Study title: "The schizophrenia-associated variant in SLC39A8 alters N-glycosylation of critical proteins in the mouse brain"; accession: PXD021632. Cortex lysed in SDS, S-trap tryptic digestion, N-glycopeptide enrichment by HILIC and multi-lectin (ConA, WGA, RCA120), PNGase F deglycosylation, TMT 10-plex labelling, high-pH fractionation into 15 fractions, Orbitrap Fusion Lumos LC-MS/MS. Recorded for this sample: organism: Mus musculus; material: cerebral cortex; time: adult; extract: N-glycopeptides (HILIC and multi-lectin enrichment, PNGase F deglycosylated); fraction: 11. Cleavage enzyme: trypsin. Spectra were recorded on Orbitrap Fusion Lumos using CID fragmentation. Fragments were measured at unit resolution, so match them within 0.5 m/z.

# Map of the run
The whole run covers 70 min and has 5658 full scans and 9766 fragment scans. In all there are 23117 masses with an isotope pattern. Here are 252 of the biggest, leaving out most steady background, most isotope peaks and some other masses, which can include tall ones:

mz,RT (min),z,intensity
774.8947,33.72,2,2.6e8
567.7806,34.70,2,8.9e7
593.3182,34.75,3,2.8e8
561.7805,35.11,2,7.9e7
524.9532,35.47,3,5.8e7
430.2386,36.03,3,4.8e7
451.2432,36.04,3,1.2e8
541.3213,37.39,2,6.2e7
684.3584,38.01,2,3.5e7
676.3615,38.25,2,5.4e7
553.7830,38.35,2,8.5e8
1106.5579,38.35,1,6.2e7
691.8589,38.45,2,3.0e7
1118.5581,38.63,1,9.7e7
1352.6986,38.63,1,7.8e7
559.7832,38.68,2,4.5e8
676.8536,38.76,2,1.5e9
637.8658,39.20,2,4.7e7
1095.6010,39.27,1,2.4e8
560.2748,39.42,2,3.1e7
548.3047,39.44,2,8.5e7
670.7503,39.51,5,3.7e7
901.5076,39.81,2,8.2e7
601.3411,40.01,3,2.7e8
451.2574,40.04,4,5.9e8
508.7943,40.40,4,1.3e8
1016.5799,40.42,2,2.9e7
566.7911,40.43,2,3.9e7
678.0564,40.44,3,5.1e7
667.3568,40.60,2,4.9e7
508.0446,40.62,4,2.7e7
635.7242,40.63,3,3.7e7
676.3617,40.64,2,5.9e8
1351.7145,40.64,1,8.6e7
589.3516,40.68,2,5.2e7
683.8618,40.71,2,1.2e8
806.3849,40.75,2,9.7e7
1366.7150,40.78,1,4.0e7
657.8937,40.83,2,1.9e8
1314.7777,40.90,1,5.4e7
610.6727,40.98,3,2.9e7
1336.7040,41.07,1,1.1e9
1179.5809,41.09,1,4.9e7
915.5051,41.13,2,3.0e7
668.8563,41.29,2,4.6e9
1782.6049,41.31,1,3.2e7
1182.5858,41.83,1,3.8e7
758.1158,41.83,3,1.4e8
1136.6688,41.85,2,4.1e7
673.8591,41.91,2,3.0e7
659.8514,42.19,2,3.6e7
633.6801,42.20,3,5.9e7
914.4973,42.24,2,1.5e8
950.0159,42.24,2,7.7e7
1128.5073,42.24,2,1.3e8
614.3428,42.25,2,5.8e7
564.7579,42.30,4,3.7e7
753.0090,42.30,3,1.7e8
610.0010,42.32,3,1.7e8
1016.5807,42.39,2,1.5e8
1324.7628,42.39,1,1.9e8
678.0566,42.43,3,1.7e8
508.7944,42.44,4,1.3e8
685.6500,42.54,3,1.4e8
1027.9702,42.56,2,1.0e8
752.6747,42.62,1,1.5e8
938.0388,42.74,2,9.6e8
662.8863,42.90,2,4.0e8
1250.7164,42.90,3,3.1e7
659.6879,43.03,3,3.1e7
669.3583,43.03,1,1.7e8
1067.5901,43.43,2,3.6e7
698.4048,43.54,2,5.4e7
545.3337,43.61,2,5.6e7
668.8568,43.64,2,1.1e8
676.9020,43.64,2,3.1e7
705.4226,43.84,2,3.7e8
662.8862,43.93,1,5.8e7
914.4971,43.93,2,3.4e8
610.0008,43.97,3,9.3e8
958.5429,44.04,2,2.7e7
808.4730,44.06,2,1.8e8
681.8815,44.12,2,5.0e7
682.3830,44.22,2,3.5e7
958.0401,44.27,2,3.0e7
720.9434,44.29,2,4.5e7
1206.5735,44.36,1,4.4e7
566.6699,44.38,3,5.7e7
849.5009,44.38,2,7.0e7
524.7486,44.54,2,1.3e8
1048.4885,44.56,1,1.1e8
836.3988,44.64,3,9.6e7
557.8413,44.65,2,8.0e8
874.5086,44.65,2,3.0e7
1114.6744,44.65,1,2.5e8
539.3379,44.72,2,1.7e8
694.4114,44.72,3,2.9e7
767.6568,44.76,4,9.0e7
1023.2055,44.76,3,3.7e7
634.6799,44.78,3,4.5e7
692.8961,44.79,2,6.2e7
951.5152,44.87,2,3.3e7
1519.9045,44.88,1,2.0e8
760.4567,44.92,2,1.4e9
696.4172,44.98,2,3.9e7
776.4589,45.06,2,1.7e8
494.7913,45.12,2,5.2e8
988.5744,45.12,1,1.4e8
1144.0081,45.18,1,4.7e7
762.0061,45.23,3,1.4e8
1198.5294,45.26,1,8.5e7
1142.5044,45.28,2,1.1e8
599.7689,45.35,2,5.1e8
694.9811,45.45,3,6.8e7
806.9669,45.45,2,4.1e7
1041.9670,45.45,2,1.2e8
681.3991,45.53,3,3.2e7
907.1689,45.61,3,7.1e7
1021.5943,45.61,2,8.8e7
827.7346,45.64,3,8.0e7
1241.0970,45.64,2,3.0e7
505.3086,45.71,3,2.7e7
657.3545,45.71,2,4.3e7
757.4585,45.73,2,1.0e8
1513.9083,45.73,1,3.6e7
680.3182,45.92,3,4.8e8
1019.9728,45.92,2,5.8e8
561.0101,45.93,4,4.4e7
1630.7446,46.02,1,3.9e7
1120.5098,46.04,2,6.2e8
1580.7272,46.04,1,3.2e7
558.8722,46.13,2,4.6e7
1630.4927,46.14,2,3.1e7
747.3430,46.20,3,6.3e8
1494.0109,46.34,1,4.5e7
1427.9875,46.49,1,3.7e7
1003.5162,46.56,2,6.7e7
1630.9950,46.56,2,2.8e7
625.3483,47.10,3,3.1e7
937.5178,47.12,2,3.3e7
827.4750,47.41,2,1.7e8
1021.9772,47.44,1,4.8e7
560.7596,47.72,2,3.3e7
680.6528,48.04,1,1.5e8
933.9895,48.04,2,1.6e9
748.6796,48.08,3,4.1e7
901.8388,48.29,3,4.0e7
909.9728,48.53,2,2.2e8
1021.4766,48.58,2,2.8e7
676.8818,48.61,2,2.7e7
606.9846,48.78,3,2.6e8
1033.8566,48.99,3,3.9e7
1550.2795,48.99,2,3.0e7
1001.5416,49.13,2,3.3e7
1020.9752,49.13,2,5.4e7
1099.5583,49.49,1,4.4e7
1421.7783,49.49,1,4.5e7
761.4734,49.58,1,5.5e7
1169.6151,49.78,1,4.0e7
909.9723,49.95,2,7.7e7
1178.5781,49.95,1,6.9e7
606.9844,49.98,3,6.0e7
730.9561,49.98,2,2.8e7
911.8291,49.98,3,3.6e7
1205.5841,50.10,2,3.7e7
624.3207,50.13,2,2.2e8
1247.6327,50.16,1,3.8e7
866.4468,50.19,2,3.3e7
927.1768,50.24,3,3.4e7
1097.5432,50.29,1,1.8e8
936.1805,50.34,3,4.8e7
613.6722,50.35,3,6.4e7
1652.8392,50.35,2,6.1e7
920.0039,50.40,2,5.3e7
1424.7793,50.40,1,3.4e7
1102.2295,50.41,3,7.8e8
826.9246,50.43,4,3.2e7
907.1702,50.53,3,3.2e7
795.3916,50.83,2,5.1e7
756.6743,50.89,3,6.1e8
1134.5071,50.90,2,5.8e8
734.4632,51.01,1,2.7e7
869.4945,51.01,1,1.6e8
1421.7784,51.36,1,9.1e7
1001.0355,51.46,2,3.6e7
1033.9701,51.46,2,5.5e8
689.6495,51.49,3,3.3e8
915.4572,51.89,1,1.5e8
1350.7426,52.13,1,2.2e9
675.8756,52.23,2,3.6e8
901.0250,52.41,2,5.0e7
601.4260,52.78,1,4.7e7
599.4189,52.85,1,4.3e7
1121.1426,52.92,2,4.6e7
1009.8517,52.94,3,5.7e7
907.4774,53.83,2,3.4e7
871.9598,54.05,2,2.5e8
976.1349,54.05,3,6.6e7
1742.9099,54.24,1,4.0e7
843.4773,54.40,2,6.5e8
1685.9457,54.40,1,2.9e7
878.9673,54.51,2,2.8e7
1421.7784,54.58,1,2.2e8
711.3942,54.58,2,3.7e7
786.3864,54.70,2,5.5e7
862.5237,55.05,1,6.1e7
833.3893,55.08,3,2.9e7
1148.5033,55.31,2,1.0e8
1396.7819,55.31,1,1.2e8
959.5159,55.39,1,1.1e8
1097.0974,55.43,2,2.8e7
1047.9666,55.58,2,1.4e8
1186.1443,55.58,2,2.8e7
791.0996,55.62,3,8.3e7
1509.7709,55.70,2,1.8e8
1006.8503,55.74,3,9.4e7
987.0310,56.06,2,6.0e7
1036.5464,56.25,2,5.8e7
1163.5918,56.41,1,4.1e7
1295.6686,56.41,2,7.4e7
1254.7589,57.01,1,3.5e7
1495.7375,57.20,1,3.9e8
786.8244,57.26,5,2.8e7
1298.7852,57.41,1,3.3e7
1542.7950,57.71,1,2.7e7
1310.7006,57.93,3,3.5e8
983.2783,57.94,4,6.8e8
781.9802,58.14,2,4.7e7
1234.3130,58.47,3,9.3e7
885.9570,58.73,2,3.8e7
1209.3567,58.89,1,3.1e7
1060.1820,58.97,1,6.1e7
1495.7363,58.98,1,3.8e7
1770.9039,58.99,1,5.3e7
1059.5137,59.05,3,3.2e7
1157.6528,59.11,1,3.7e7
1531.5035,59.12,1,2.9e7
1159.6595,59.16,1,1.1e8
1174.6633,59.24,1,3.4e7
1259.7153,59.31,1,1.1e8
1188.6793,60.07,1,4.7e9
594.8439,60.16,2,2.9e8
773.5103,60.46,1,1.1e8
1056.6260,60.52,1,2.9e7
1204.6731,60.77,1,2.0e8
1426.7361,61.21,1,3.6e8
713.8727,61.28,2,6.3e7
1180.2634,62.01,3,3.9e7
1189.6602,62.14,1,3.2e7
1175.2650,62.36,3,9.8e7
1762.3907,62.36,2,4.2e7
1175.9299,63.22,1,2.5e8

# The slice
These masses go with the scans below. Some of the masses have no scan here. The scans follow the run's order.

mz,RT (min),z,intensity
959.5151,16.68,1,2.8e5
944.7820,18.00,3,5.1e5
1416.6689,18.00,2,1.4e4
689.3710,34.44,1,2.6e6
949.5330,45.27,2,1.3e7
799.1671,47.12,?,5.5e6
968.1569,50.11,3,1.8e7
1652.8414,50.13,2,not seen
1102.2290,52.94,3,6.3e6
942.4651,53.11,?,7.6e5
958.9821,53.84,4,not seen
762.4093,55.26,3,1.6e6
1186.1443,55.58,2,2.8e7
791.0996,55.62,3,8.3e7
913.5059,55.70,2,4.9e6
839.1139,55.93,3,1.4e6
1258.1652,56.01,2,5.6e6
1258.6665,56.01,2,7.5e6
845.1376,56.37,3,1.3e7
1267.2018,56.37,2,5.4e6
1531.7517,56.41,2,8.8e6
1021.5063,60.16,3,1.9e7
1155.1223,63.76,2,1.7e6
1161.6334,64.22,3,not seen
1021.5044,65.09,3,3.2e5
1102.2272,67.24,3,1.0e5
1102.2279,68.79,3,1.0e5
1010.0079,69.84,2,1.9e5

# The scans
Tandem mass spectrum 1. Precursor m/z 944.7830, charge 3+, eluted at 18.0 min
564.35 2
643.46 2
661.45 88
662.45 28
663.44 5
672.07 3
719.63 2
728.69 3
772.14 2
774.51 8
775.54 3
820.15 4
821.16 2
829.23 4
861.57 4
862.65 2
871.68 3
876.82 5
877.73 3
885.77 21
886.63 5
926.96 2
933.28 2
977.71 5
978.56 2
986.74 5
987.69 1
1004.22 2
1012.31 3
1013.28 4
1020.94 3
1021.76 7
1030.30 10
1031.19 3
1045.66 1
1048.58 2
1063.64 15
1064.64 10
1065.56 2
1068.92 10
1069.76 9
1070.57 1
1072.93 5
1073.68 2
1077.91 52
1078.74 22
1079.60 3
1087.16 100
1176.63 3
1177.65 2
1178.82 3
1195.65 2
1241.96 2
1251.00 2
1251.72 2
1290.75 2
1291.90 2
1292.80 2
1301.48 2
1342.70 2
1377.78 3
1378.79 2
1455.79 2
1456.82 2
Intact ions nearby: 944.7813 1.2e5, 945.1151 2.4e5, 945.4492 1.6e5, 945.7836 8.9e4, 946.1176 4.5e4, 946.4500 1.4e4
Putative peptide: SPDSHPADGIAFFISNIDSSIPSGSTGR
Match probability: 0.99
Annotated peaks: 661.45 y7; 662.45 y7 isotope; 672.07 b13^2; 728.69 b14^2; 774.51 y8; 775.54 y8 isotope; 829.23 b16^2; 861.57 y9; 862.65 y9 isotope; 885.77 b17^2; 986.74 b19^2; 1030.30 b20^2; 1063.64 y11; 1064.64 y11 isotope; 1077.91 b21-H2O^2; 1176.63 y12; 1178.82 b23^2; 1195.65 b12; 1377.78 y14; 1378.79 y14 isotope; 1455.79 b14; 1456.82 b14 isotope

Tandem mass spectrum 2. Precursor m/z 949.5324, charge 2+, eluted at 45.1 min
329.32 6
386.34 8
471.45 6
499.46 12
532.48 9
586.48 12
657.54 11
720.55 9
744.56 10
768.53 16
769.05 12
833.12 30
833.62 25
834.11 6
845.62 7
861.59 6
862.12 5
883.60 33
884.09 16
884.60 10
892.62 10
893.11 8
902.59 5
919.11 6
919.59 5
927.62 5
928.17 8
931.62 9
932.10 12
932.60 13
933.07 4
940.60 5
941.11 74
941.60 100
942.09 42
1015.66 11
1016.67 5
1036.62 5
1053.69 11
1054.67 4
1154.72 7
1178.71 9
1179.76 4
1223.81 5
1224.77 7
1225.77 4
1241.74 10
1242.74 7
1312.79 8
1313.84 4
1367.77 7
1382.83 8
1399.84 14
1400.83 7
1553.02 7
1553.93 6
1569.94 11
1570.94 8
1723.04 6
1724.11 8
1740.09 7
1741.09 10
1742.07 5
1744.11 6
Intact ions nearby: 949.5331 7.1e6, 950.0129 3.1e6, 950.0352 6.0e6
Putative peptide: (tmt)-VGLSASTGLYK(tmt)ETN
Match probability: 0.99
Annotated peaks: 329.32 b1; 386.34 b2; 471.45 a3; 499.46 b3; 586.48 b4; 657.54 b5; 720.55 y4; 744.56 b6; 768.53 b11^2; 833.12 b12^2; 845.62 b7; 883.60 y5; 902.59 b8; 940.60 precursor-H2O^2; 1015.66 b9; 1016.67 b9 isotope; 1036.62 y7-NH3; 1053.69 y7; 1054.67 y7 isotope; 1154.72 y8; 1178.71 b10; 1179.76 b10 isotope; 1223.81 y9-H2O; 1224.77 y9-NH3; 1225.77 y9-NH3 isotope; 1241.74 y9; 1242.74 y9 isotope; 1312.79 y10; 1313.84 y10 isotope; 1382.83 y11-NH3; 1399.84 y11; 1400.83 y11 isotope; 1553.02 y13-NH3; 1553.93 y13-NH3 isotope; 1569.94 y13; 1570.94 y13 isotope

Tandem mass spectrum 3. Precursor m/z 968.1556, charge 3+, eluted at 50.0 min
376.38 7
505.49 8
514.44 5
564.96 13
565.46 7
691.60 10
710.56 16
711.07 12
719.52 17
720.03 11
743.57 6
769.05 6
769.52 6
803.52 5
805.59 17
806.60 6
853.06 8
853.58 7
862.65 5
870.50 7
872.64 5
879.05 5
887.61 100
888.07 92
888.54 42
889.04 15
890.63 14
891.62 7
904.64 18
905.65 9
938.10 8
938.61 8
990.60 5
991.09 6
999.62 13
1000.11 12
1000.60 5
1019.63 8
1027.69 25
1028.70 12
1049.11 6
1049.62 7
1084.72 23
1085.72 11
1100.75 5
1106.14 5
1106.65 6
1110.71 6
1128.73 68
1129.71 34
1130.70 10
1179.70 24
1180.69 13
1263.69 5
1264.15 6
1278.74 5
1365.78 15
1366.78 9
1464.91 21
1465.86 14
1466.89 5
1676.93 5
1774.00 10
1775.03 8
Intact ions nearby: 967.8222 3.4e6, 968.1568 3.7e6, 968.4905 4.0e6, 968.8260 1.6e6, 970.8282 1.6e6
Putative peptide: (tmt)-LNQASFHTPPN(deam)VSVC(cam)DVNWEK(tmt) with an M+1 precursor
Match probability: 0.90
Annotated peaks: 376.38 y1; 505.49 y2; 514.44 b7^2; 564.96 b8^2; 691.60 y3; 710.56 b11-H2O^2; 719.52 b11^2; 743.57 b5; 769.05 b12^2; 803.52 b13-H2O^2; 805.59 y4; 806.60 y4 isotope; 853.06 b14-H2O^2; 872.64 b6-H2O; 887.61 y13^2; 890.63 b6; 891.62 b6 isotope; 904.64 y5; 905.65 y5 isotope; 938.10 y14^2; 990.60 b16-H2O^2; 999.62 b16^2; 1019.63 y6; 1027.69 b7; 1028.70 b7 isotope; 1049.11 b17^2; 1100.75 a8; 1106.14 b18^2; 1110.71 b8-H2O; 1128.73 b8; 1129.71 b8 isotope; 1179.70 y7; 1180.69 y7 isotope; 1263.69 b20^2; 1278.74 y8; 1365.78 y9; 1366.78 y9 isotope; 1464.91 y10; 1465.86 y10 isotope; 1676.93 y12; 1774.00 y13; 1775.03 y13 isotope

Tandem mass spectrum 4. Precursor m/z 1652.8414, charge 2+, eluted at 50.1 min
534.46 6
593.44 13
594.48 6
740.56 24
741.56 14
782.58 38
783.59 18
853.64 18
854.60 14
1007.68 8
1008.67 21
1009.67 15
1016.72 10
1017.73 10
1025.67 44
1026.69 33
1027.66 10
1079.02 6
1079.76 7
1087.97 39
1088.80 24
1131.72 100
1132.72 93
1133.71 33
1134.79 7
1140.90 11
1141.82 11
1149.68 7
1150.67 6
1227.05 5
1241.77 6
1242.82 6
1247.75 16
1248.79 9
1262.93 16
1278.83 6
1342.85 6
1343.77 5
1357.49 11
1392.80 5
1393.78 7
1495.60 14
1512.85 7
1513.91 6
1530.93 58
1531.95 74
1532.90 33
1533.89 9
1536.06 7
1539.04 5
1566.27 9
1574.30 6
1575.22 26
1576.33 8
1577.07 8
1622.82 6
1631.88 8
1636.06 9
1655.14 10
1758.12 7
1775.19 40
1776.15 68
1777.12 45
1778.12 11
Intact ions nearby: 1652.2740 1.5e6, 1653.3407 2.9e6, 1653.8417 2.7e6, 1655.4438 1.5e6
Putative peptide: (tmt)-SYIFIYDGNK(tmt)N(deam)STTTDQN(deam)FTSAK(tmt)
Match probability: 0.90
Other contenders: (tmt)-SYIFIYDGNK(tmt)N(deam)STTTDQ(deam)NFTSAK(tmt) 0.05
The fragments leave the site open.
Annotated peaks, assuming the first: 534.46 y3; 593.44 b3; 594.48 b3 isotope; 740.56 b4; 741.56 b4 isotope; 782.58 y5; 783.59 y5 isotope; 853.64 b5; 1007.68 y7-H2O; 1008.67 y7-NH3; 1009.67 y7-NH3 isotope; 1016.72 b6; 1025.67 y7; 1026.69 y7 isotope; 1087.97 y16^2; 1131.72 b7; 1241.77 y9; 1342.85 y10; 1343.77 y10 isotope; 1512.85 y12-H2O; 1530.93 y12; 1758.12 b11-NH3; 1775.19 b11

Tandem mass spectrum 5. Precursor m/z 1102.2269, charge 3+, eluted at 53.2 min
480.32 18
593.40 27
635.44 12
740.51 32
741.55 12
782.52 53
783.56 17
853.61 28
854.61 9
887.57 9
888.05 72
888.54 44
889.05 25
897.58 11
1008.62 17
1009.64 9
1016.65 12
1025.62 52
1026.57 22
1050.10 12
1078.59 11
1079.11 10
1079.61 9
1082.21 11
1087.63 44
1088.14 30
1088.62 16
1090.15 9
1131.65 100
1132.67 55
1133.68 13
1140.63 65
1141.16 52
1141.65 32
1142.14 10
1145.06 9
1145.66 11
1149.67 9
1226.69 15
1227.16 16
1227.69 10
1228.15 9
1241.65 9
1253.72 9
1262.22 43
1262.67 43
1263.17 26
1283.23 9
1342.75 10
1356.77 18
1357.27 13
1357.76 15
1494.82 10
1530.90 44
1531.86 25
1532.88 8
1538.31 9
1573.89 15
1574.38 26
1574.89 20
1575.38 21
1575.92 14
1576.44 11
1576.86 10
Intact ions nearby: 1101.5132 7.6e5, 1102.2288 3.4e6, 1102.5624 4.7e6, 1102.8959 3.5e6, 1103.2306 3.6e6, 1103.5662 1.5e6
Same neutral mass as scan 4, in a different charge state, but 3 min later. Recurring here: scan 4's b6, b7, y5, y7, y9, y10, y12 and y16^2.
Putative peptide: (tmt)-SYIFIYDGNK(tmt)N(deam)STTTDQN(deam)FTSAK(tmt)
Match probability: 0.85
Other contenders: (tmt)-SYIFIYDGN(deam)K(tmt)NSTTTDQN(deam)FTSAK(tmt) 0.10
The fragments leave the site open.
Annotated peaks, assuming the first: 480.32 b2; 593.40 b3; 635.44 y4; 740.51 b4; 741.55 b4 isotope; 782.52 y5; 783.56 y5 isotope; 853.61 b5; 854.61 b5 isotope; 888.05 b11^2; 897.58 y6; 1008.62 y7-NH3; 1009.64 y7-NH3 isotope; 1016.65 b6; 1025.62 y7; 1026.57 y7 isotope; 1050.10 y15-H2O^2; 1087.63 y16^2; 1131.65 b7; 1132.67 b7 isotope; 1140.63 y8; 1145.06 y17^2; 1226.69 y18^2; 1241.65 y9; 1262.22 b18^2; 1283.23 y19^2; 1342.75 y10; 1356.77 y20^2; 1494.82 y22^2; 1530.90 y12; 1531.86 y12 isotope

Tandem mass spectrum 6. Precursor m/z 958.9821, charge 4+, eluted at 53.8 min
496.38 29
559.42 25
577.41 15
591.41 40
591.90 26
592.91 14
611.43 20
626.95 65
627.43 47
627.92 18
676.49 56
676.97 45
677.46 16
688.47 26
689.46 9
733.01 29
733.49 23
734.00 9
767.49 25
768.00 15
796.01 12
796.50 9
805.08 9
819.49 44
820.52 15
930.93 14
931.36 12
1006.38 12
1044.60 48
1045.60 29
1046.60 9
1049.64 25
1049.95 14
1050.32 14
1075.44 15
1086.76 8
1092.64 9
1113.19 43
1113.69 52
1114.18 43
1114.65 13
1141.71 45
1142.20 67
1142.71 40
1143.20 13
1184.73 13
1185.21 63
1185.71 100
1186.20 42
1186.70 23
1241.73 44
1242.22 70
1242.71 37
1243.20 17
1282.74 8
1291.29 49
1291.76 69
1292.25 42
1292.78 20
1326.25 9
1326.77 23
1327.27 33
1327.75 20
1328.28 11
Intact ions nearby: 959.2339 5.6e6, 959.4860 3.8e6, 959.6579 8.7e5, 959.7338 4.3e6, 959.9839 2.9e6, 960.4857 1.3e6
Putative peptide: (tmt)-VDDEMPQHAVLSGPNLFINNLN(deam)K(tmt)TDN(deam)GTYR
Match probability: 0.40
Other contenders: (tmt)-VDDEMPQHAVLSGPN(deam)LFINNLNK(tmt)TDN(deam)GTYR 0.25; (tmt)-VDDEMPQHAVLSGPNLFIN(deam)NLNK(tmt)TDN(deam)GTYR 0.10; (tmt)-VDDEMPQHAVLSGPNLFINN(deam)LNK(tmt)TDN(deam)GTYR 0.10
The fragments leave the site open.
Annotated peaks, assuming the first: 496.38 y4; 559.42 b3; 591.41 b8^2; 611.43 y5; 626.95 b9^2; 676.49 b10^2; 688.47 b4; 689.46 b4 isotope; 733.01 b11^2; 805.08 b13^2; 819.49 b5; 820.52 b5 isotope; 1044.60 b7; 1045.60 b7 isotope; 1049.64 y26^3; 1092.64 y27^3; 1113.19 y17^2; 1141.71 y18^2; 1184.73 y8; 1185.21 y19^2; 1241.73 y20^2; 1291.29 y21^2; 1326.77 y22^2

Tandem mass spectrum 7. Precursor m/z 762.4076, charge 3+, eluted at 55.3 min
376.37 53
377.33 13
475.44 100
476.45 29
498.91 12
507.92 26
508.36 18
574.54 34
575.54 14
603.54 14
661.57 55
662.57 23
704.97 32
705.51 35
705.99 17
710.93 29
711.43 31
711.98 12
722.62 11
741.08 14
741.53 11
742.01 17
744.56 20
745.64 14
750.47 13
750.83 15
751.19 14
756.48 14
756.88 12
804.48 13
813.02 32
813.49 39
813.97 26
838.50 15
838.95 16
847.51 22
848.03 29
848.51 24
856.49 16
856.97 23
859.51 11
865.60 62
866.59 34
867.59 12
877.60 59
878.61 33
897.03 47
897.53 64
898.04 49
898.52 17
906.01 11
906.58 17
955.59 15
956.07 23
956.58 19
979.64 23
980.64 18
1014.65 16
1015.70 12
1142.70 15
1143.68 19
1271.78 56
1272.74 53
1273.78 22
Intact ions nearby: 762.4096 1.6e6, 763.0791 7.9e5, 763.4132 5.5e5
Putative peptide: (tmt)-LLFFDNYEHN(deam)TSVVK(tmt)
Match probability: 0.95
Annotated peaks: 376.37 y1; 377.33 y1 isotope; 475.44 y2; 476.45 y2 isotope; 507.92 y7^2; 574.54 y3; 603.54 b3; 661.57 y4; 662.57 y4 isotope; 704.97 b9^2; 710.93 y10^2; 744.56 y5-H2O; 750.47 b4; 756.48 precursor-H2O^3; 813.02 b11^2; 847.51 b12-H2O^2 or b5-H2O; 856.49 b12^2; 865.60 b5; 866.59 b5 isotope; 877.60 y6; 878.61 y6 isotope; 897.03 b13-H2O^2; 906.01 b13^2; 955.59 b14^2; 979.64 b6; 980.64 b6 isotope; 1014.65 y7; 1015.70 y7 isotope; 1142.70 b7; 1143.68 y8; 1271.78 b8; 1272.74 b8 isotope

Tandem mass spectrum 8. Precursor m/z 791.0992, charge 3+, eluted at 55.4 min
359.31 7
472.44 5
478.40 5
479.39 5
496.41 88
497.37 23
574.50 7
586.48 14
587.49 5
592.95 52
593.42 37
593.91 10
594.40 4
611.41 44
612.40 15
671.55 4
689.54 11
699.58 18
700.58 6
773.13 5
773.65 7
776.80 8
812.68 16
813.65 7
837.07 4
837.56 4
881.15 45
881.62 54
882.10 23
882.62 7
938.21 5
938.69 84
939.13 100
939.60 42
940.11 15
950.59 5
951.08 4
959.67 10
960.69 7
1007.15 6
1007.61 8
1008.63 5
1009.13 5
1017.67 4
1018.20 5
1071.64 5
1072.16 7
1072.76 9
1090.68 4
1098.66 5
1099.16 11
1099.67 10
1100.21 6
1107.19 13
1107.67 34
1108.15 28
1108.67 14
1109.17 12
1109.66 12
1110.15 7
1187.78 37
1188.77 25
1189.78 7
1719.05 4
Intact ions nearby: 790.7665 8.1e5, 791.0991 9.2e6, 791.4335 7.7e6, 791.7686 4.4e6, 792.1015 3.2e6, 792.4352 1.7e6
Putative peptide: (tmt)-ELNILFLN(deam)K(tmt)TDN(deam)GTYR
Match probability: 0.99
Annotated peaks: 359.31 b1; 472.44 b2; 478.40 y4-H2O; 496.41 y4; 497.37 y4 isotope; 586.48 b3; 587.49 b3 isotope; 592.95 y8^2; 611.41 y5; 612.40 y5 isotope; 671.55 a4; 699.58 b4; 700.58 b4 isotope; 773.13 b9^2; 812.68 b5; 813.65 b5 isotope; 837.07 y12^2; 881.15 b11^2; 938.69 b12^2; 950.59 y14^2; 959.67 b6; 960.69 b6 isotope; 1007.15 y15^2; 1017.67 b14^2; 1072.76 b7; 1099.16 b15^2; 1187.78 b8; 1188.77 b8 isotope

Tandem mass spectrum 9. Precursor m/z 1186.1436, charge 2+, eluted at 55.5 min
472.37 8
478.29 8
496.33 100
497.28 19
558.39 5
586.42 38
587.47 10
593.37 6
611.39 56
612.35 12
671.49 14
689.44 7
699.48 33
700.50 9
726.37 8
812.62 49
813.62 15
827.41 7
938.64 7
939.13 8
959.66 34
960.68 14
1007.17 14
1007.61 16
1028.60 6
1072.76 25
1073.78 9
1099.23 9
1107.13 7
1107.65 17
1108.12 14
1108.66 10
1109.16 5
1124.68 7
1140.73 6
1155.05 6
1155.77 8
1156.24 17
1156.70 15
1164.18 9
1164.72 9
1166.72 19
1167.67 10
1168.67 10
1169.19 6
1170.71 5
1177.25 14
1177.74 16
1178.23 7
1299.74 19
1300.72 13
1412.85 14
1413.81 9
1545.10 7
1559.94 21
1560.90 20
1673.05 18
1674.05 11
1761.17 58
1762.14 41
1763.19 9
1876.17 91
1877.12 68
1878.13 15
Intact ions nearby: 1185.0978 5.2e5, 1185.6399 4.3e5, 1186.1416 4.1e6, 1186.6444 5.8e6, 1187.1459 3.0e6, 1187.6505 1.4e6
Same neutral mass as scan 8, at another charge and at about the same time. The peaks in common include that scan's b5, b6, b7, b12^2, b15^2, y4, y5 and y15^2.
Putative peptide: (tmt)-ELNILFLN(deam)K(tmt)TDN(deam)GTYR
Match probability: 0.98
Annotated peaks: 472.37 b2; 478.29 y4-H2O; 496.33 y4; 497.28 y4 isotope; 558.39 a3; 586.42 b3; 587.47 b3 isotope; 593.37 y5-H2O; 611.39 y5; 612.35 y5 isotope; 671.49 a4; 699.48 b4; 700.50 b4 isotope; 726.37 y6; 812.62 b5; 813.62 b5 isotope; 827.41 y7; 938.64 b12^2; 959.66 b6; 960.68 b6 isotope; 1007.17 y15^2; 1072.76 b7; 1073.78 b7 isotope; 1099.23 b15^2; 1166.72 y8-H2O; 1170.71 b8-NH3; 1177.25 precursor-H2O^2; 1299.74 y9; 1300.72 y9 isotope; 1412.85 y10; 1413.81 y10 isotope; 1545.10 b9; 1559.94 y11; 1560.90 y11 isotope; 1673.05 y12; 1674.05 y12 isotope; 1761.17 b11; 1762.14 b11 isotope; 1876.17 b12; 1877.12 b12 isotope

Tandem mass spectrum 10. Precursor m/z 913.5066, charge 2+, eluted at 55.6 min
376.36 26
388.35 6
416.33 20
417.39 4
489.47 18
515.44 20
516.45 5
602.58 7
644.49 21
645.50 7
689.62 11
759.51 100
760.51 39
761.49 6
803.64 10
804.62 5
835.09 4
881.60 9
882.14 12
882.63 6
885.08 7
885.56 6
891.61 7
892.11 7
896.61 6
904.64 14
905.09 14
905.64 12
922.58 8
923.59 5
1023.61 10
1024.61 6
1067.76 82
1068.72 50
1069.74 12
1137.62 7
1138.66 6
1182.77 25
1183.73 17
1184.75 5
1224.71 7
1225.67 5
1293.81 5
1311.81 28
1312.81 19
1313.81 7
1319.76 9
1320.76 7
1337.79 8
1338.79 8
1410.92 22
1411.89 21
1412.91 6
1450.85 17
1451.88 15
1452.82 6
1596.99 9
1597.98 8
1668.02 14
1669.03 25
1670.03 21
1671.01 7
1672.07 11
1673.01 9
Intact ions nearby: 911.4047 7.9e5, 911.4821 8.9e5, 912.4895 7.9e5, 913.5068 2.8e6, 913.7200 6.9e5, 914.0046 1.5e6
Putative peptide: (tmt)-EEGIVM(ox)YAVGVGK(tmt)
Match probability: 0.90
Annotated peaks: 376.36 y1; 416.33 y2-NH3; 417.39 y2-NH3 isotope; 515.44 y3-NH3; 516.45 y3-NH3 isotope; 759.51 y6; 760.51 y6 isotope; 922.58 y7; 923.59 y7 isotope; 1067.76 b7; 1068.72 b7 isotope; 1450.85 b12; 1451.88 b12 isotope

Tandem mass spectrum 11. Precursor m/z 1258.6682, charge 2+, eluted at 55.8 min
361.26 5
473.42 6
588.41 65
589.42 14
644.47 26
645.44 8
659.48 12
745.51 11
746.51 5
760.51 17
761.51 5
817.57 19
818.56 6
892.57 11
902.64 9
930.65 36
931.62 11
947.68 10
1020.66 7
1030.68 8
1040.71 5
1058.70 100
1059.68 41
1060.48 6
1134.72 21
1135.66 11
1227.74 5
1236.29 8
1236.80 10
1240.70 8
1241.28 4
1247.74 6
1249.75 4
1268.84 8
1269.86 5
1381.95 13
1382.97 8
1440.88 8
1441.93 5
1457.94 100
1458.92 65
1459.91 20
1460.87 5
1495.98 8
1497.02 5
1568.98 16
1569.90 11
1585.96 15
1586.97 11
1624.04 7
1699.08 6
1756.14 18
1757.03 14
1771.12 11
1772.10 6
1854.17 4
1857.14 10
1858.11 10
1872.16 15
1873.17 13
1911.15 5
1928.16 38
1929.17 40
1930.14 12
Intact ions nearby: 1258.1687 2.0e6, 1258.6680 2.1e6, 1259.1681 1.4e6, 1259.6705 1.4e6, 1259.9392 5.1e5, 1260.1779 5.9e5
Putative peptide: (tmt)-TAADATGLQPILNQFTPAN(deam)VSR with an M+1 precursor
Match probability: 0.90
Annotated peaks: 361.26 y3; 473.42 b3; 588.41 b4; 589.42 b4 isotope; 644.47 y6; 645.44 y6 isotope; 659.48 b5; 745.51 y7; 746.51 y7 isotope; 760.51 b6; 761.51 b6 isotope; 817.57 b7; 818.56 b7 isotope; 892.57 y8; 902.64 a8; 930.65 b8; 931.62 b8 isotope; 1020.66 y9; 1030.68 a9; 1040.71 b9-H2O; 1058.70 b9; 1059.68 b9 isotope; 1134.72 y10; 1135.66 y10 isotope; 1247.74 y11; 1268.84 b11; 1269.86 b11 isotope; 1381.95 b12; 1382.97 b12 isotope; 1440.88 y13-NH3; 1441.93 y13-NH3 isotope; 1457.94 y13; 1458.92 y13 isotope; 1495.98 b13; 1497.02 b13 isotope; 1568.98 y14-NH3; 1569.90 y14-NH3 isotope; 1585.96 y14; 1586.97 y14 isotope; 1624.04 b14; 1699.08 y15; 1756.14 y16; 1757.03 y16 isotope; 1771.12 b15; 1772.10 b15 isotope; 1854.17 b16-H2O; 1857.14 y17; 1858.11 y17 isotope; 1872.16 b16; 1873.17 b16 isotope; 1911.15 y18-NH3; 1928.16 y18; 1929.17 y18 isotope

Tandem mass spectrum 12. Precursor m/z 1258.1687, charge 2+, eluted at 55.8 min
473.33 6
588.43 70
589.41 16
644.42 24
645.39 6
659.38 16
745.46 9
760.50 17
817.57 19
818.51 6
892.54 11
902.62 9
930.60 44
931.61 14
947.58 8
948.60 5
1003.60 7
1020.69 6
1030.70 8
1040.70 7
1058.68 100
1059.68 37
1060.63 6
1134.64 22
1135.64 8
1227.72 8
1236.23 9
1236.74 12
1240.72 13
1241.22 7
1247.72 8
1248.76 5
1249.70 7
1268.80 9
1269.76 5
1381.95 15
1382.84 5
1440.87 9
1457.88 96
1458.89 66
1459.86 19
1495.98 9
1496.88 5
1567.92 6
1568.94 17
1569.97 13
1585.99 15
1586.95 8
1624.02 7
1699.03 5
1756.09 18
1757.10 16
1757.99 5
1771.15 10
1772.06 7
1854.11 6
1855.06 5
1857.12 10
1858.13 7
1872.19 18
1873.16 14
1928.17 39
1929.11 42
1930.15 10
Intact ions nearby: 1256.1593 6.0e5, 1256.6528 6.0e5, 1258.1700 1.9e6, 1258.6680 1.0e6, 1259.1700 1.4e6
Putative peptide: (tmt)-TAADATGLQPILNQFTPAN(deam)VSR
Match probability: 0.90
Annotated peaks: 473.33 b3; 588.43 b4; 589.41 b4 isotope; 644.42 y6; 645.39 y6 isotope; 659.38 b5; 745.46 y7; 760.50 b6; 817.57 b7; 818.51 b7 isotope; 892.54 y8; 902.62 a8; 930.60 b8; 931.61 b8 isotope; 1003.60 y9-NH3; 1020.69 y9; 1030.70 a9; 1040.70 b9-H2O; 1058.68 b9; 1059.68 b9 isotope; 1134.64 y10; 1135.64 y10 isotope; 1247.72 y11; 1248.76 y11 isotope; 1268.80 b11; 1269.76 b11 isotope; 1381.95 b12; 1382.84 b12 isotope; 1440.87 y13-NH3; 1457.88 y13; 1458.89 y13 isotope; 1495.98 b13; 1496.88 b13 isotope; 1567.92 y14-H2O; 1568.94 y14-NH3; 1569.97 y14-NH3 isotope; 1585.99 y14; 1586.95 y14 isotope; 1624.02 b14; 1699.03 y15; 1756.09 y16; 1757.10 y16 isotope; 1771.15 b15; 1772.06 b15 isotope; 1854.11 b16-H2O; 1857.12 y17; 1858.13 y17 isotope; 1872.19 b16; 1873.16 b16 isotope; 1928.17 y18; 1929.11 y18 isotope

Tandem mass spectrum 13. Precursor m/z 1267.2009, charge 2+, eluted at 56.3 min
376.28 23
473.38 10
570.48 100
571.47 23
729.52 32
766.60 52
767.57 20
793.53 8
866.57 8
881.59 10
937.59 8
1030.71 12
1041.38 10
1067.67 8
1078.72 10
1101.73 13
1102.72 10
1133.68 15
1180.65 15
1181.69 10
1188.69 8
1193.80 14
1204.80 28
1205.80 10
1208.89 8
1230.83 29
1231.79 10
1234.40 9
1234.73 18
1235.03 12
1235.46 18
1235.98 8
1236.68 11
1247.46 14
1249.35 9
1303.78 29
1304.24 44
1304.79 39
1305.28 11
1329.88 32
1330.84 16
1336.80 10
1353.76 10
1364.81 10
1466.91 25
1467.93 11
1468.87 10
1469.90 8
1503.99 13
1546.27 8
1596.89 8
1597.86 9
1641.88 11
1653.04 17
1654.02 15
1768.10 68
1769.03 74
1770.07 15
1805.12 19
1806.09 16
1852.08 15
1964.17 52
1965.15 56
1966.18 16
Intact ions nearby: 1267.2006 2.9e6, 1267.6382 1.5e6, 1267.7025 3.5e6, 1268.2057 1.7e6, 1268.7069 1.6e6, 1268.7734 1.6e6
Putative peptide: (tmt)-VSVVN(deam)STLAEVHWDPVPPK(tmt)
Match probability: 0.95
Annotated peaks: 376.28 y1; 473.38 y2; 570.48 y3; 571.47 y3 isotope; 729.52 b5; 766.60 y5; 767.57 y5 isotope; 881.59 y6; 1030.71 b8; 1067.67 y7; 1101.73 b9; 1102.72 b9 isotope; 1204.80 y8; 1205.80 y8 isotope; 1230.83 b10; 1231.79 b10 isotope; 1303.78 y9; 1329.88 b11; 1330.84 b11 isotope; 1466.91 b12; 1467.93 b12 isotope; 1503.99 y11; 1653.04 b13; 1654.02 b13 isotope; 1768.10 b14; 1769.03 b14 isotope; 1805.12 y14; 1806.09 y14 isotope; 1964.17 b16; 1965.15 b16 isotope

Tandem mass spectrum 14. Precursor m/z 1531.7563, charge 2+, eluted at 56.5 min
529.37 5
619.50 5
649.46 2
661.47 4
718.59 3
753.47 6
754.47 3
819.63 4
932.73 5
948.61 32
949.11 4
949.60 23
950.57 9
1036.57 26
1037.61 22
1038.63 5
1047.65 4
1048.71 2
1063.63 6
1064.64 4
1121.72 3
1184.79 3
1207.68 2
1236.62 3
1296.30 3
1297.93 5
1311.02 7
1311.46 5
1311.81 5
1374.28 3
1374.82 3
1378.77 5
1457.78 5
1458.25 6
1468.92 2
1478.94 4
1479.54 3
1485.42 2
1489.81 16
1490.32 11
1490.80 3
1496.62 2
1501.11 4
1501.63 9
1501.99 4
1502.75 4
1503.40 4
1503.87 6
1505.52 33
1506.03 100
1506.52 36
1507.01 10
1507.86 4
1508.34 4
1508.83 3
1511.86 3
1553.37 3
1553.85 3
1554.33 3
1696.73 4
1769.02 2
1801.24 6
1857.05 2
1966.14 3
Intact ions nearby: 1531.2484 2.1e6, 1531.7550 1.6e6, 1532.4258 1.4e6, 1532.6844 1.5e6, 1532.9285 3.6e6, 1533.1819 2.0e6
Putative peptide: (tmt)-SPDSHPADGIAFFISNIDSSIPSGSTGR with an M+1 precursor
Match probability: 0.75
Annotated peaks: 529.37 b3; 661.47 y7; 753.47 b5; 754.47 b5 isotope; 819.63 y16^2; 948.61 y10; 1036.57 b8; 1037.61 b8 isotope; 1063.63 y11; 1064.64 y11 isotope; 1553.85 b13-H2O

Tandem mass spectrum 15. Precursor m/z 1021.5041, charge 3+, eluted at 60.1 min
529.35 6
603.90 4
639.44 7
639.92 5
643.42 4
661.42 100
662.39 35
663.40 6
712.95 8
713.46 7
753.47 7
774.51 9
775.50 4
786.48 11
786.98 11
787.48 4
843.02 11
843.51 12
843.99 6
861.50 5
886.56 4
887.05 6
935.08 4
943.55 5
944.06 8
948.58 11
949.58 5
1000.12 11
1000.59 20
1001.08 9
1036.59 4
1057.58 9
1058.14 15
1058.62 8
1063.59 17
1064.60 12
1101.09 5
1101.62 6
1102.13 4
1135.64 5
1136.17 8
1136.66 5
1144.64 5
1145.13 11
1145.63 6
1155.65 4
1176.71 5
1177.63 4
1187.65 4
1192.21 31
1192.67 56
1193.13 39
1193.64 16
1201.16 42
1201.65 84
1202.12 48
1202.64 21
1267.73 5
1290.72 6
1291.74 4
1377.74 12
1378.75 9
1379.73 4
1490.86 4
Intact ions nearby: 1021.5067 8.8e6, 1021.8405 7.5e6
Putative peptide: (tmt)-SPDSHPADGIAFFISNIDSSIPSGSTGR with an M+1 precursor
Match probability: 0.80
Other contenders: (tmt)-SPDSHPADGIAFFISN(deam)IDSSIPSGSTGR 0.05
The extra dalton could be deamidation or an isotope peak.
Annotated peaks, assuming the first: 529.35 b3; 603.90 b10^2; 639.44 b11^2; 643.42 y7-H2O; 661.42 y7; 662.39 y7 isotope; 712.95 b12^2; 753.47 b5; 774.51 y8; 775.50 y8 isotope; 786.48 b13^2; 843.02 b14^2; 861.50 y9; 886.56 b15^2; 943.55 b16^2; 948.58 y10; 949.58 y10 isotope; 1000.12 b17^2; 1036.59 b8; 1057.58 b18^2; 1063.59 y11; 1064.60 y11 isotope; 1101.09 b19^2; 1144.64 b20^2; 1176.71 y12; 1177.63 y12 isotope; 1192.21 b21-H2O^2; 1201.16 b21^2; 1290.72 y13; 1291.74 y13 isotope; 1377.74 y14; 1378.75 y14 isotope; 1490.86 y15

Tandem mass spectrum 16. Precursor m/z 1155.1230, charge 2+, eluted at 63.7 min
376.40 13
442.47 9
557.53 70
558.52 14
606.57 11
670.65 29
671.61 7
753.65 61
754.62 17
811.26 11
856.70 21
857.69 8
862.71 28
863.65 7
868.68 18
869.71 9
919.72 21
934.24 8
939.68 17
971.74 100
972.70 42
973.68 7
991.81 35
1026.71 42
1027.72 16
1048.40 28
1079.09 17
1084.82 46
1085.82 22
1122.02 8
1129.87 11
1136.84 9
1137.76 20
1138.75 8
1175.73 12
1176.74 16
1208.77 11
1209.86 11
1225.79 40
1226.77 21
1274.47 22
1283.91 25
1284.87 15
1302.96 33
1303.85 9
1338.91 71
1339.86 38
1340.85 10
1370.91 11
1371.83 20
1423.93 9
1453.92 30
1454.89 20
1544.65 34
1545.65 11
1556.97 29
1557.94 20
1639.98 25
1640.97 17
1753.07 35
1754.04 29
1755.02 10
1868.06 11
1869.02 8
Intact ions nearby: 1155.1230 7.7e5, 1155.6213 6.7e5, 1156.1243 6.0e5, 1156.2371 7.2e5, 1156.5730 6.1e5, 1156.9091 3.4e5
Putative peptide: (tmt)-VIDLWDLAQSAN(deam)FTEK(tmt)
Match probability: 0.99
Annotated peaks: 376.40 y1; 442.47 b2; 557.53 b3; 558.52 b3 isotope; 606.57 y3; 670.65 b4; 671.61 b4 isotope; 753.65 y4; 754.62 y4 isotope; 856.70 b5; 857.69 b5 isotope; 868.68 y5; 869.71 y5 isotope; 939.68 y6; 971.74 b6; 972.70 b6 isotope; 1026.71 y7; 1027.72 y7 isotope; 1084.82 b7; 1085.82 b7 isotope; 1136.84 y8-H2O; 1137.76 y8-NH3 or b8-H2O; 1208.77 y9-NH3; 1209.86 y9-NH3 isotope; 1225.79 y9; 1226.77 y9 isotope; 1283.91 b9; 1284.87 b9 isotope; 1338.91 y10; 1339.86 y10 isotope; 1370.91 b10; 1423.93 b11-H2O; 1453.92 y11; 1454.89 y11 isotope; 1556.97 b12; 1557.94 b12 isotope; 1639.98 y12; 1640.97 y12 isotope; 1753.07 y13; 1754.04 y13 isotope; 1868.06 y14; 1869.02 y14 isotope

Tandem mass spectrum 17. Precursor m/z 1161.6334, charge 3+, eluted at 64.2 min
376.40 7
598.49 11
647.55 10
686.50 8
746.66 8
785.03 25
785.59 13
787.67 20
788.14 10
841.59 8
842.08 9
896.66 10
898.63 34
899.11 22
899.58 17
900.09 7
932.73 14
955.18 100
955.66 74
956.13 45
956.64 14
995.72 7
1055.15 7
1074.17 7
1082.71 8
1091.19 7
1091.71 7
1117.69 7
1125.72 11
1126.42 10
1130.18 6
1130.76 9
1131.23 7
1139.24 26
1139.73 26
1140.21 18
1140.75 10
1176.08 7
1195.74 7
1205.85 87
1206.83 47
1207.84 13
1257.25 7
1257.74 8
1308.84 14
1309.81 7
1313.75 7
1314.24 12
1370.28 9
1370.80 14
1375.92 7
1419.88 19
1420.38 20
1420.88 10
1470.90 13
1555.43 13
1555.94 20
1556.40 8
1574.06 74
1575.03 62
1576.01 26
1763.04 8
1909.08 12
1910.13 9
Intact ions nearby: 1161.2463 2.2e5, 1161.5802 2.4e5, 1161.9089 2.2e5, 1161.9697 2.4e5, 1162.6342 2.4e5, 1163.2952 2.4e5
Putative peptide: (tmt)-HLEGLSEEAIMELNLPTGIPIVYELDK(tmt) with an M+1 precursor
Match probability: 0.90
Annotated peaks: 376.40 y1; 598.49 b9^2; 785.03 b12^2; 787.67 y12^2; 841.59 b13^2; 896.66 y5; 898.63 b14^2; 955.18 b15^2; 1082.71 b18^2; 1091.71 y7-NH3; 1130.18 b19-H2O^2; 1139.24 b19^2; 1195.74 b9; 1205.85 y8; 1206.83 y8 isotope; 1308.84 b10 or y21^2; 1375.92 y10; 1555.94 y12-H2O; 1574.06 y12; 1575.03 y12 isotope; 1909.08 b15; 1910.13 b15 isotope

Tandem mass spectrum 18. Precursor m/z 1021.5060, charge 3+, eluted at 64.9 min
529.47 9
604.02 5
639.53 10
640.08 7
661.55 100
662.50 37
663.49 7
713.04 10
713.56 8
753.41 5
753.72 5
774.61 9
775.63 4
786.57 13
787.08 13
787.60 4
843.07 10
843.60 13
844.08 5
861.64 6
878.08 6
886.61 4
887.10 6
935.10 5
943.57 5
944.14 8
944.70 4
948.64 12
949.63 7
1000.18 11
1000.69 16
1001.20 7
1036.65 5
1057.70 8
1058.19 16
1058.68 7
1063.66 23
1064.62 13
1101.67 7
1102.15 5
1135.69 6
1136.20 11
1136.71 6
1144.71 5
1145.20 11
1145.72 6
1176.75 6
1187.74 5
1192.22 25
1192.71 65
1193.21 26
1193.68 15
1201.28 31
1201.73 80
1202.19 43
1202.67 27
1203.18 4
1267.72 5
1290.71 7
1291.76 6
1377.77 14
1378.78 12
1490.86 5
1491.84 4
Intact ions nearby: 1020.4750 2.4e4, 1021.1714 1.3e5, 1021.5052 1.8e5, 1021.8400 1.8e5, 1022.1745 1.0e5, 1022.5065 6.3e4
Putative peptide: (tmt)-SPDSHPADGIAFFISNIDSSIPSGSTGR with an M+1 precursor
Match probability: 0.80
Other contenders: (tmt)-SPDSHPADGIAFFISN(deam)IDSSIPSGSTGR 0.05
The extra dalton could be deamidation or an isotope peak.
Annotated peaks, assuming the first: 529.47 b3; 604.02 b10^2; 639.53 b11^2; 661.55 y7; 662.50 y7 isotope; 713.04 b12^2; 753.41 b5; 774.61 y8; 775.63 y8 isotope; 786.57 b13^2; 843.07 b14^2; 861.64 y9; 886.61 b15^2; 943.57 b16^2; 948.64 y10; 949.63 y10 isotope; 1000.18 b17^2; 1036.65 b8; 1057.70 b18^2; 1063.66 y11; 1064.62 y11 isotope; 1144.71 b20^2; 1176.75 y12; 1192.22 b21-H2O^2; 1201.28 b21^2; 1290.71 y13; 1291.76 y13 isotope; 1377.77 y14; 1378.78 y14 isotope; 1490.86 y15; 1491.84 y15 isotope

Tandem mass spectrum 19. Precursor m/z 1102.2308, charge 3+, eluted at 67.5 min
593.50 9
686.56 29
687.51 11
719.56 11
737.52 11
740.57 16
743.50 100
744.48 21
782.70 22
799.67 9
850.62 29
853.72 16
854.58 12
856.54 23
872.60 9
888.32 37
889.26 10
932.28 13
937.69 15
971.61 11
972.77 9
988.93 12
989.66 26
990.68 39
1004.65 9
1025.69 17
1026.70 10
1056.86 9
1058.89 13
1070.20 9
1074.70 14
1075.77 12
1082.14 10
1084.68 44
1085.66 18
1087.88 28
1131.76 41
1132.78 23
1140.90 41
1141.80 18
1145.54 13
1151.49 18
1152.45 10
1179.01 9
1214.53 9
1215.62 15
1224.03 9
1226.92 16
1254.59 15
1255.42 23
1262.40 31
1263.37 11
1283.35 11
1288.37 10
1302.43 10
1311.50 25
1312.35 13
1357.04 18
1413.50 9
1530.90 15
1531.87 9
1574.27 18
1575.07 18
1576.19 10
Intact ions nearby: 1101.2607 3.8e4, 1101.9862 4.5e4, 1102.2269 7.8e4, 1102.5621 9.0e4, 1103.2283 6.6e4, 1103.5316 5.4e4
The same neutral mass as scan 4, in a different charge state, but 17 min later. The peaks in common include scan 4's b3, b4, b5, b7, y5, y7, y12 and y16^2.
Putative peptide: (tmt)-SYIFIYDGNK(tmt)N(deam)STTTDQN(deam)FTSAK(tmt)
Match probability: 0.70
Other contenders: (tmt)-SYIFIYDGNK(tmt)N(deam)STTTDQ(deam)NFTSAK(tmt) 0.10; (tmt)-SYIFIYDGNK(tmt)NSTTTDQ(deam)N(deam)FTSAK(tmt) 0.10; (tmt)-SYIFIYDGN(deam)K(tmt)NSTTTDQN(deam)FTSAK(tmt) 0.05
The fragments leave the site open.
Annotated peaks, assuming the first: 593.50 b3; 740.57 b4; 782.70 y5; 853.72 b5; 888.32 b11^2; 1025.69 y7; 1026.70 y7 isotope; 1087.88 y16^2; 1131.76 b7; 1132.78 b7 isotope; 1140.90 b16^2; 1145.54 y17^2; 1226.92 y18^2; 1262.40 b18^2; 1283.35 y19^2; 1357.04 y20^2; 1413.50 y21^2; 1530.90 y12; 1531.87 y12 isotope

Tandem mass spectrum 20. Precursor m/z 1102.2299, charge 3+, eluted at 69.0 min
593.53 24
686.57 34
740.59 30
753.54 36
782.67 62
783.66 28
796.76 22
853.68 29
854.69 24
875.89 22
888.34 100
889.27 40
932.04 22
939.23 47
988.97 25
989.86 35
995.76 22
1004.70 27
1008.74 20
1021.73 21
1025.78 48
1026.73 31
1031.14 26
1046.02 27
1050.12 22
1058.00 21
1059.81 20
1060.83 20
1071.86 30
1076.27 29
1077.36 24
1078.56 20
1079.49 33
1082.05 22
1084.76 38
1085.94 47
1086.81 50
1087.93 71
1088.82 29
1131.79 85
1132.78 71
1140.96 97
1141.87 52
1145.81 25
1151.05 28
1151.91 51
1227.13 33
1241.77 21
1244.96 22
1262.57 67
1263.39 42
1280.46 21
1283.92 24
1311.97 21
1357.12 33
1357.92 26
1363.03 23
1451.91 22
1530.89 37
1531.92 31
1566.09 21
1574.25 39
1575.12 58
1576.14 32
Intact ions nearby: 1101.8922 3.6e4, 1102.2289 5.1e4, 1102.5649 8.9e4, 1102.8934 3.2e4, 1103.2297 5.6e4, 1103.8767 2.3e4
Putative peptide: (tmt)-SYIFIYDGNK(tmt)N(deam)STTTDQN(deam)FTSAK(tmt)
Match probability: 0.45
Other contenders: (tmt)-SYIFIYDGN(deam)K(tmt)NSTTTDQN(deam)FTSAK(tmt) 0.10
The fragments leave the site open.
Annotated peaks, assuming the first: 593.53 b3; 740.59 b4; 782.67 y5; 783.66 y5 isotope; 853.68 b5; 888.34 b11^2; 1008.74 y7-NH3; 1025.78 y7; 1026.73 y7 isotope; 1087.93 y16^2; 1131.79 b7; 1132.78 b7 isotope; 1140.96 b16^2; 1241.77 y9; 1262.57 b18^2; 1357.12 y20^2; 1530.89 y12; 1531.92 y12 isotope

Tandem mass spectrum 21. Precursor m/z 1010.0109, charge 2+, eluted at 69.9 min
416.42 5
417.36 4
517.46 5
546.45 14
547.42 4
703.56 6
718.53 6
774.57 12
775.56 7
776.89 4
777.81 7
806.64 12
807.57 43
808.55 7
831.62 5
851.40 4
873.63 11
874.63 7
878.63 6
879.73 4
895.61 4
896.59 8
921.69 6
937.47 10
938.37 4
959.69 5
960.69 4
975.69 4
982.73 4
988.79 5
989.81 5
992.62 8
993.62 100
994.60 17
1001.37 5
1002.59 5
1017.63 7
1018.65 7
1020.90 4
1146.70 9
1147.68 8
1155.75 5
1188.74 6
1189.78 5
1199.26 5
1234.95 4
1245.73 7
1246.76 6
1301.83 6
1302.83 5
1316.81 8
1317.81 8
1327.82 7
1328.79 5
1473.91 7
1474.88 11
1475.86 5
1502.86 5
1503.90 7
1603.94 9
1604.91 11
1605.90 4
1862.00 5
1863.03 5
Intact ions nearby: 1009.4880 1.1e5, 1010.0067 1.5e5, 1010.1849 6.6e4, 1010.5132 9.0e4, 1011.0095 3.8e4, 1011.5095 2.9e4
Putative peptide: (tmt)-WTWAVEWLGDELER
Match probability: 0.99
Annotated peaks: 416.42 b1; 417.36 y3; 517.46 b2; 546.45 y4; 547.42 y4 isotope; 703.56 b3; 718.53 y6; 774.57 b4; 775.56 b4 isotope; 831.62 y7; 873.63 b5; 874.63 b5 isotope; 1002.59 b6; 1017.63 y8; 1146.70 y9; 1147.68 y9 isotope; 1188.74 b7; 1189.78 b7 isotope; 1245.73 y10; 1246.76 y10 isotope; 1301.83 b8; 1302.83 b8 isotope; 1316.81 y11; 1317.81 y11 isotope; 1473.91 b10; 1502.86 y12; 1603.94 y13; 1604.91 y13 isotope

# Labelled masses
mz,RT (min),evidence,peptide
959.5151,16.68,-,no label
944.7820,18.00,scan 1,SPDSHPADGIAFFISNIDSSIPSGSTGR
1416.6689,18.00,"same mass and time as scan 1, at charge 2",SPDSHPADGIAFFISNIDSSIPSGSTGR
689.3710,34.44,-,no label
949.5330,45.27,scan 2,(tmt)-VGLSASTGLYK(tmt)ETN
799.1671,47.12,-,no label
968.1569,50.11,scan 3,(tmt)-LNQASFHTPPN(deam)VSVC(cam)DVNWEK(tmt) with an M+1 precursor
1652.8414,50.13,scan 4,(tmt)-SYIFIYDGNK(tmt)N(deam)STTTDQN(deam)FTSAK(tmt) (site uncertain)
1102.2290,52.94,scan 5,(tmt)-SYIFIYDGNK(tmt)N(deam)STTTDQN(deam)FTSAK(tmt) (site uncertain)
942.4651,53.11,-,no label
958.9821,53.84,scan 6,(tmt)-VDDEMPQHAVLSGPNLFINNLN(deam)K(tmt)TDN(deam)GTYR (site uncertain)
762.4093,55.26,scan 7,(tmt)-LLFFDNYEHN(deam)TSVVK(tmt)
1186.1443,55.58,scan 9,(tmt)-ELNILFLN(deam)K(tmt)TDN(deam)GTYR
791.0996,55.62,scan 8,(tmt)-ELNILFLN(deam)K(tmt)TDN(deam)GTYR
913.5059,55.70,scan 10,(tmt)-EEGIVM(ox)YAVGVGK(tmt)
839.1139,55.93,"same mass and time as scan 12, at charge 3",(tmt)-TAADATGLQPILNQFTPAN(deam)VSR
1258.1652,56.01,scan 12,(tmt)-TAADATGLQPILNQFTPAN(deam)VSR
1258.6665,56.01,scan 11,(tmt)-TAADATGLQPILNQFTPAN(deam)VSR with an M+1 precursor
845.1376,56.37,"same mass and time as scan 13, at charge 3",(tmt)-VSVVN(deam)STLAEVHWDPVPPK(tmt)
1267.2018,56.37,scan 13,(tmt)-VSVVN(deam)STLAEVHWDPVPPK(tmt)
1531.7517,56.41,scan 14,(tmt)-SPDSHPADGIAFFISNIDSSIPSGSTGR with an M+1 precursor (uncertain)
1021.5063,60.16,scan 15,(tmt)-SPDSHPADGIAFFISNIDSSIPSGSTGR with an M+1 precursor (uncertain)
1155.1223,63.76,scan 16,(tmt)-VIDLWDLAQSAN(deam)FTEK(tmt)
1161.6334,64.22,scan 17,(tmt)-HLEGLSEEAIMELNLPTGIPIVYELDK(tmt) with an M+1 precursor
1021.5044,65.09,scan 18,(tmt)-SPDSHPADGIAFFISNIDSSIPSGSTGR with an M+1 precursor (uncertain)
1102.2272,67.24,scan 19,(tmt)-SYIFIYDGNK(tmt)N(deam)STTTDQN(deam)FTSAK(tmt) (site uncertain)
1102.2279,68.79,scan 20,(tmt)-SYIFIYDGNK(tmt)N(deam)STTTDQN(deam)FTSAK(tmt) (only a guess)
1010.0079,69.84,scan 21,(tmt)-WTWAVEWLGDELER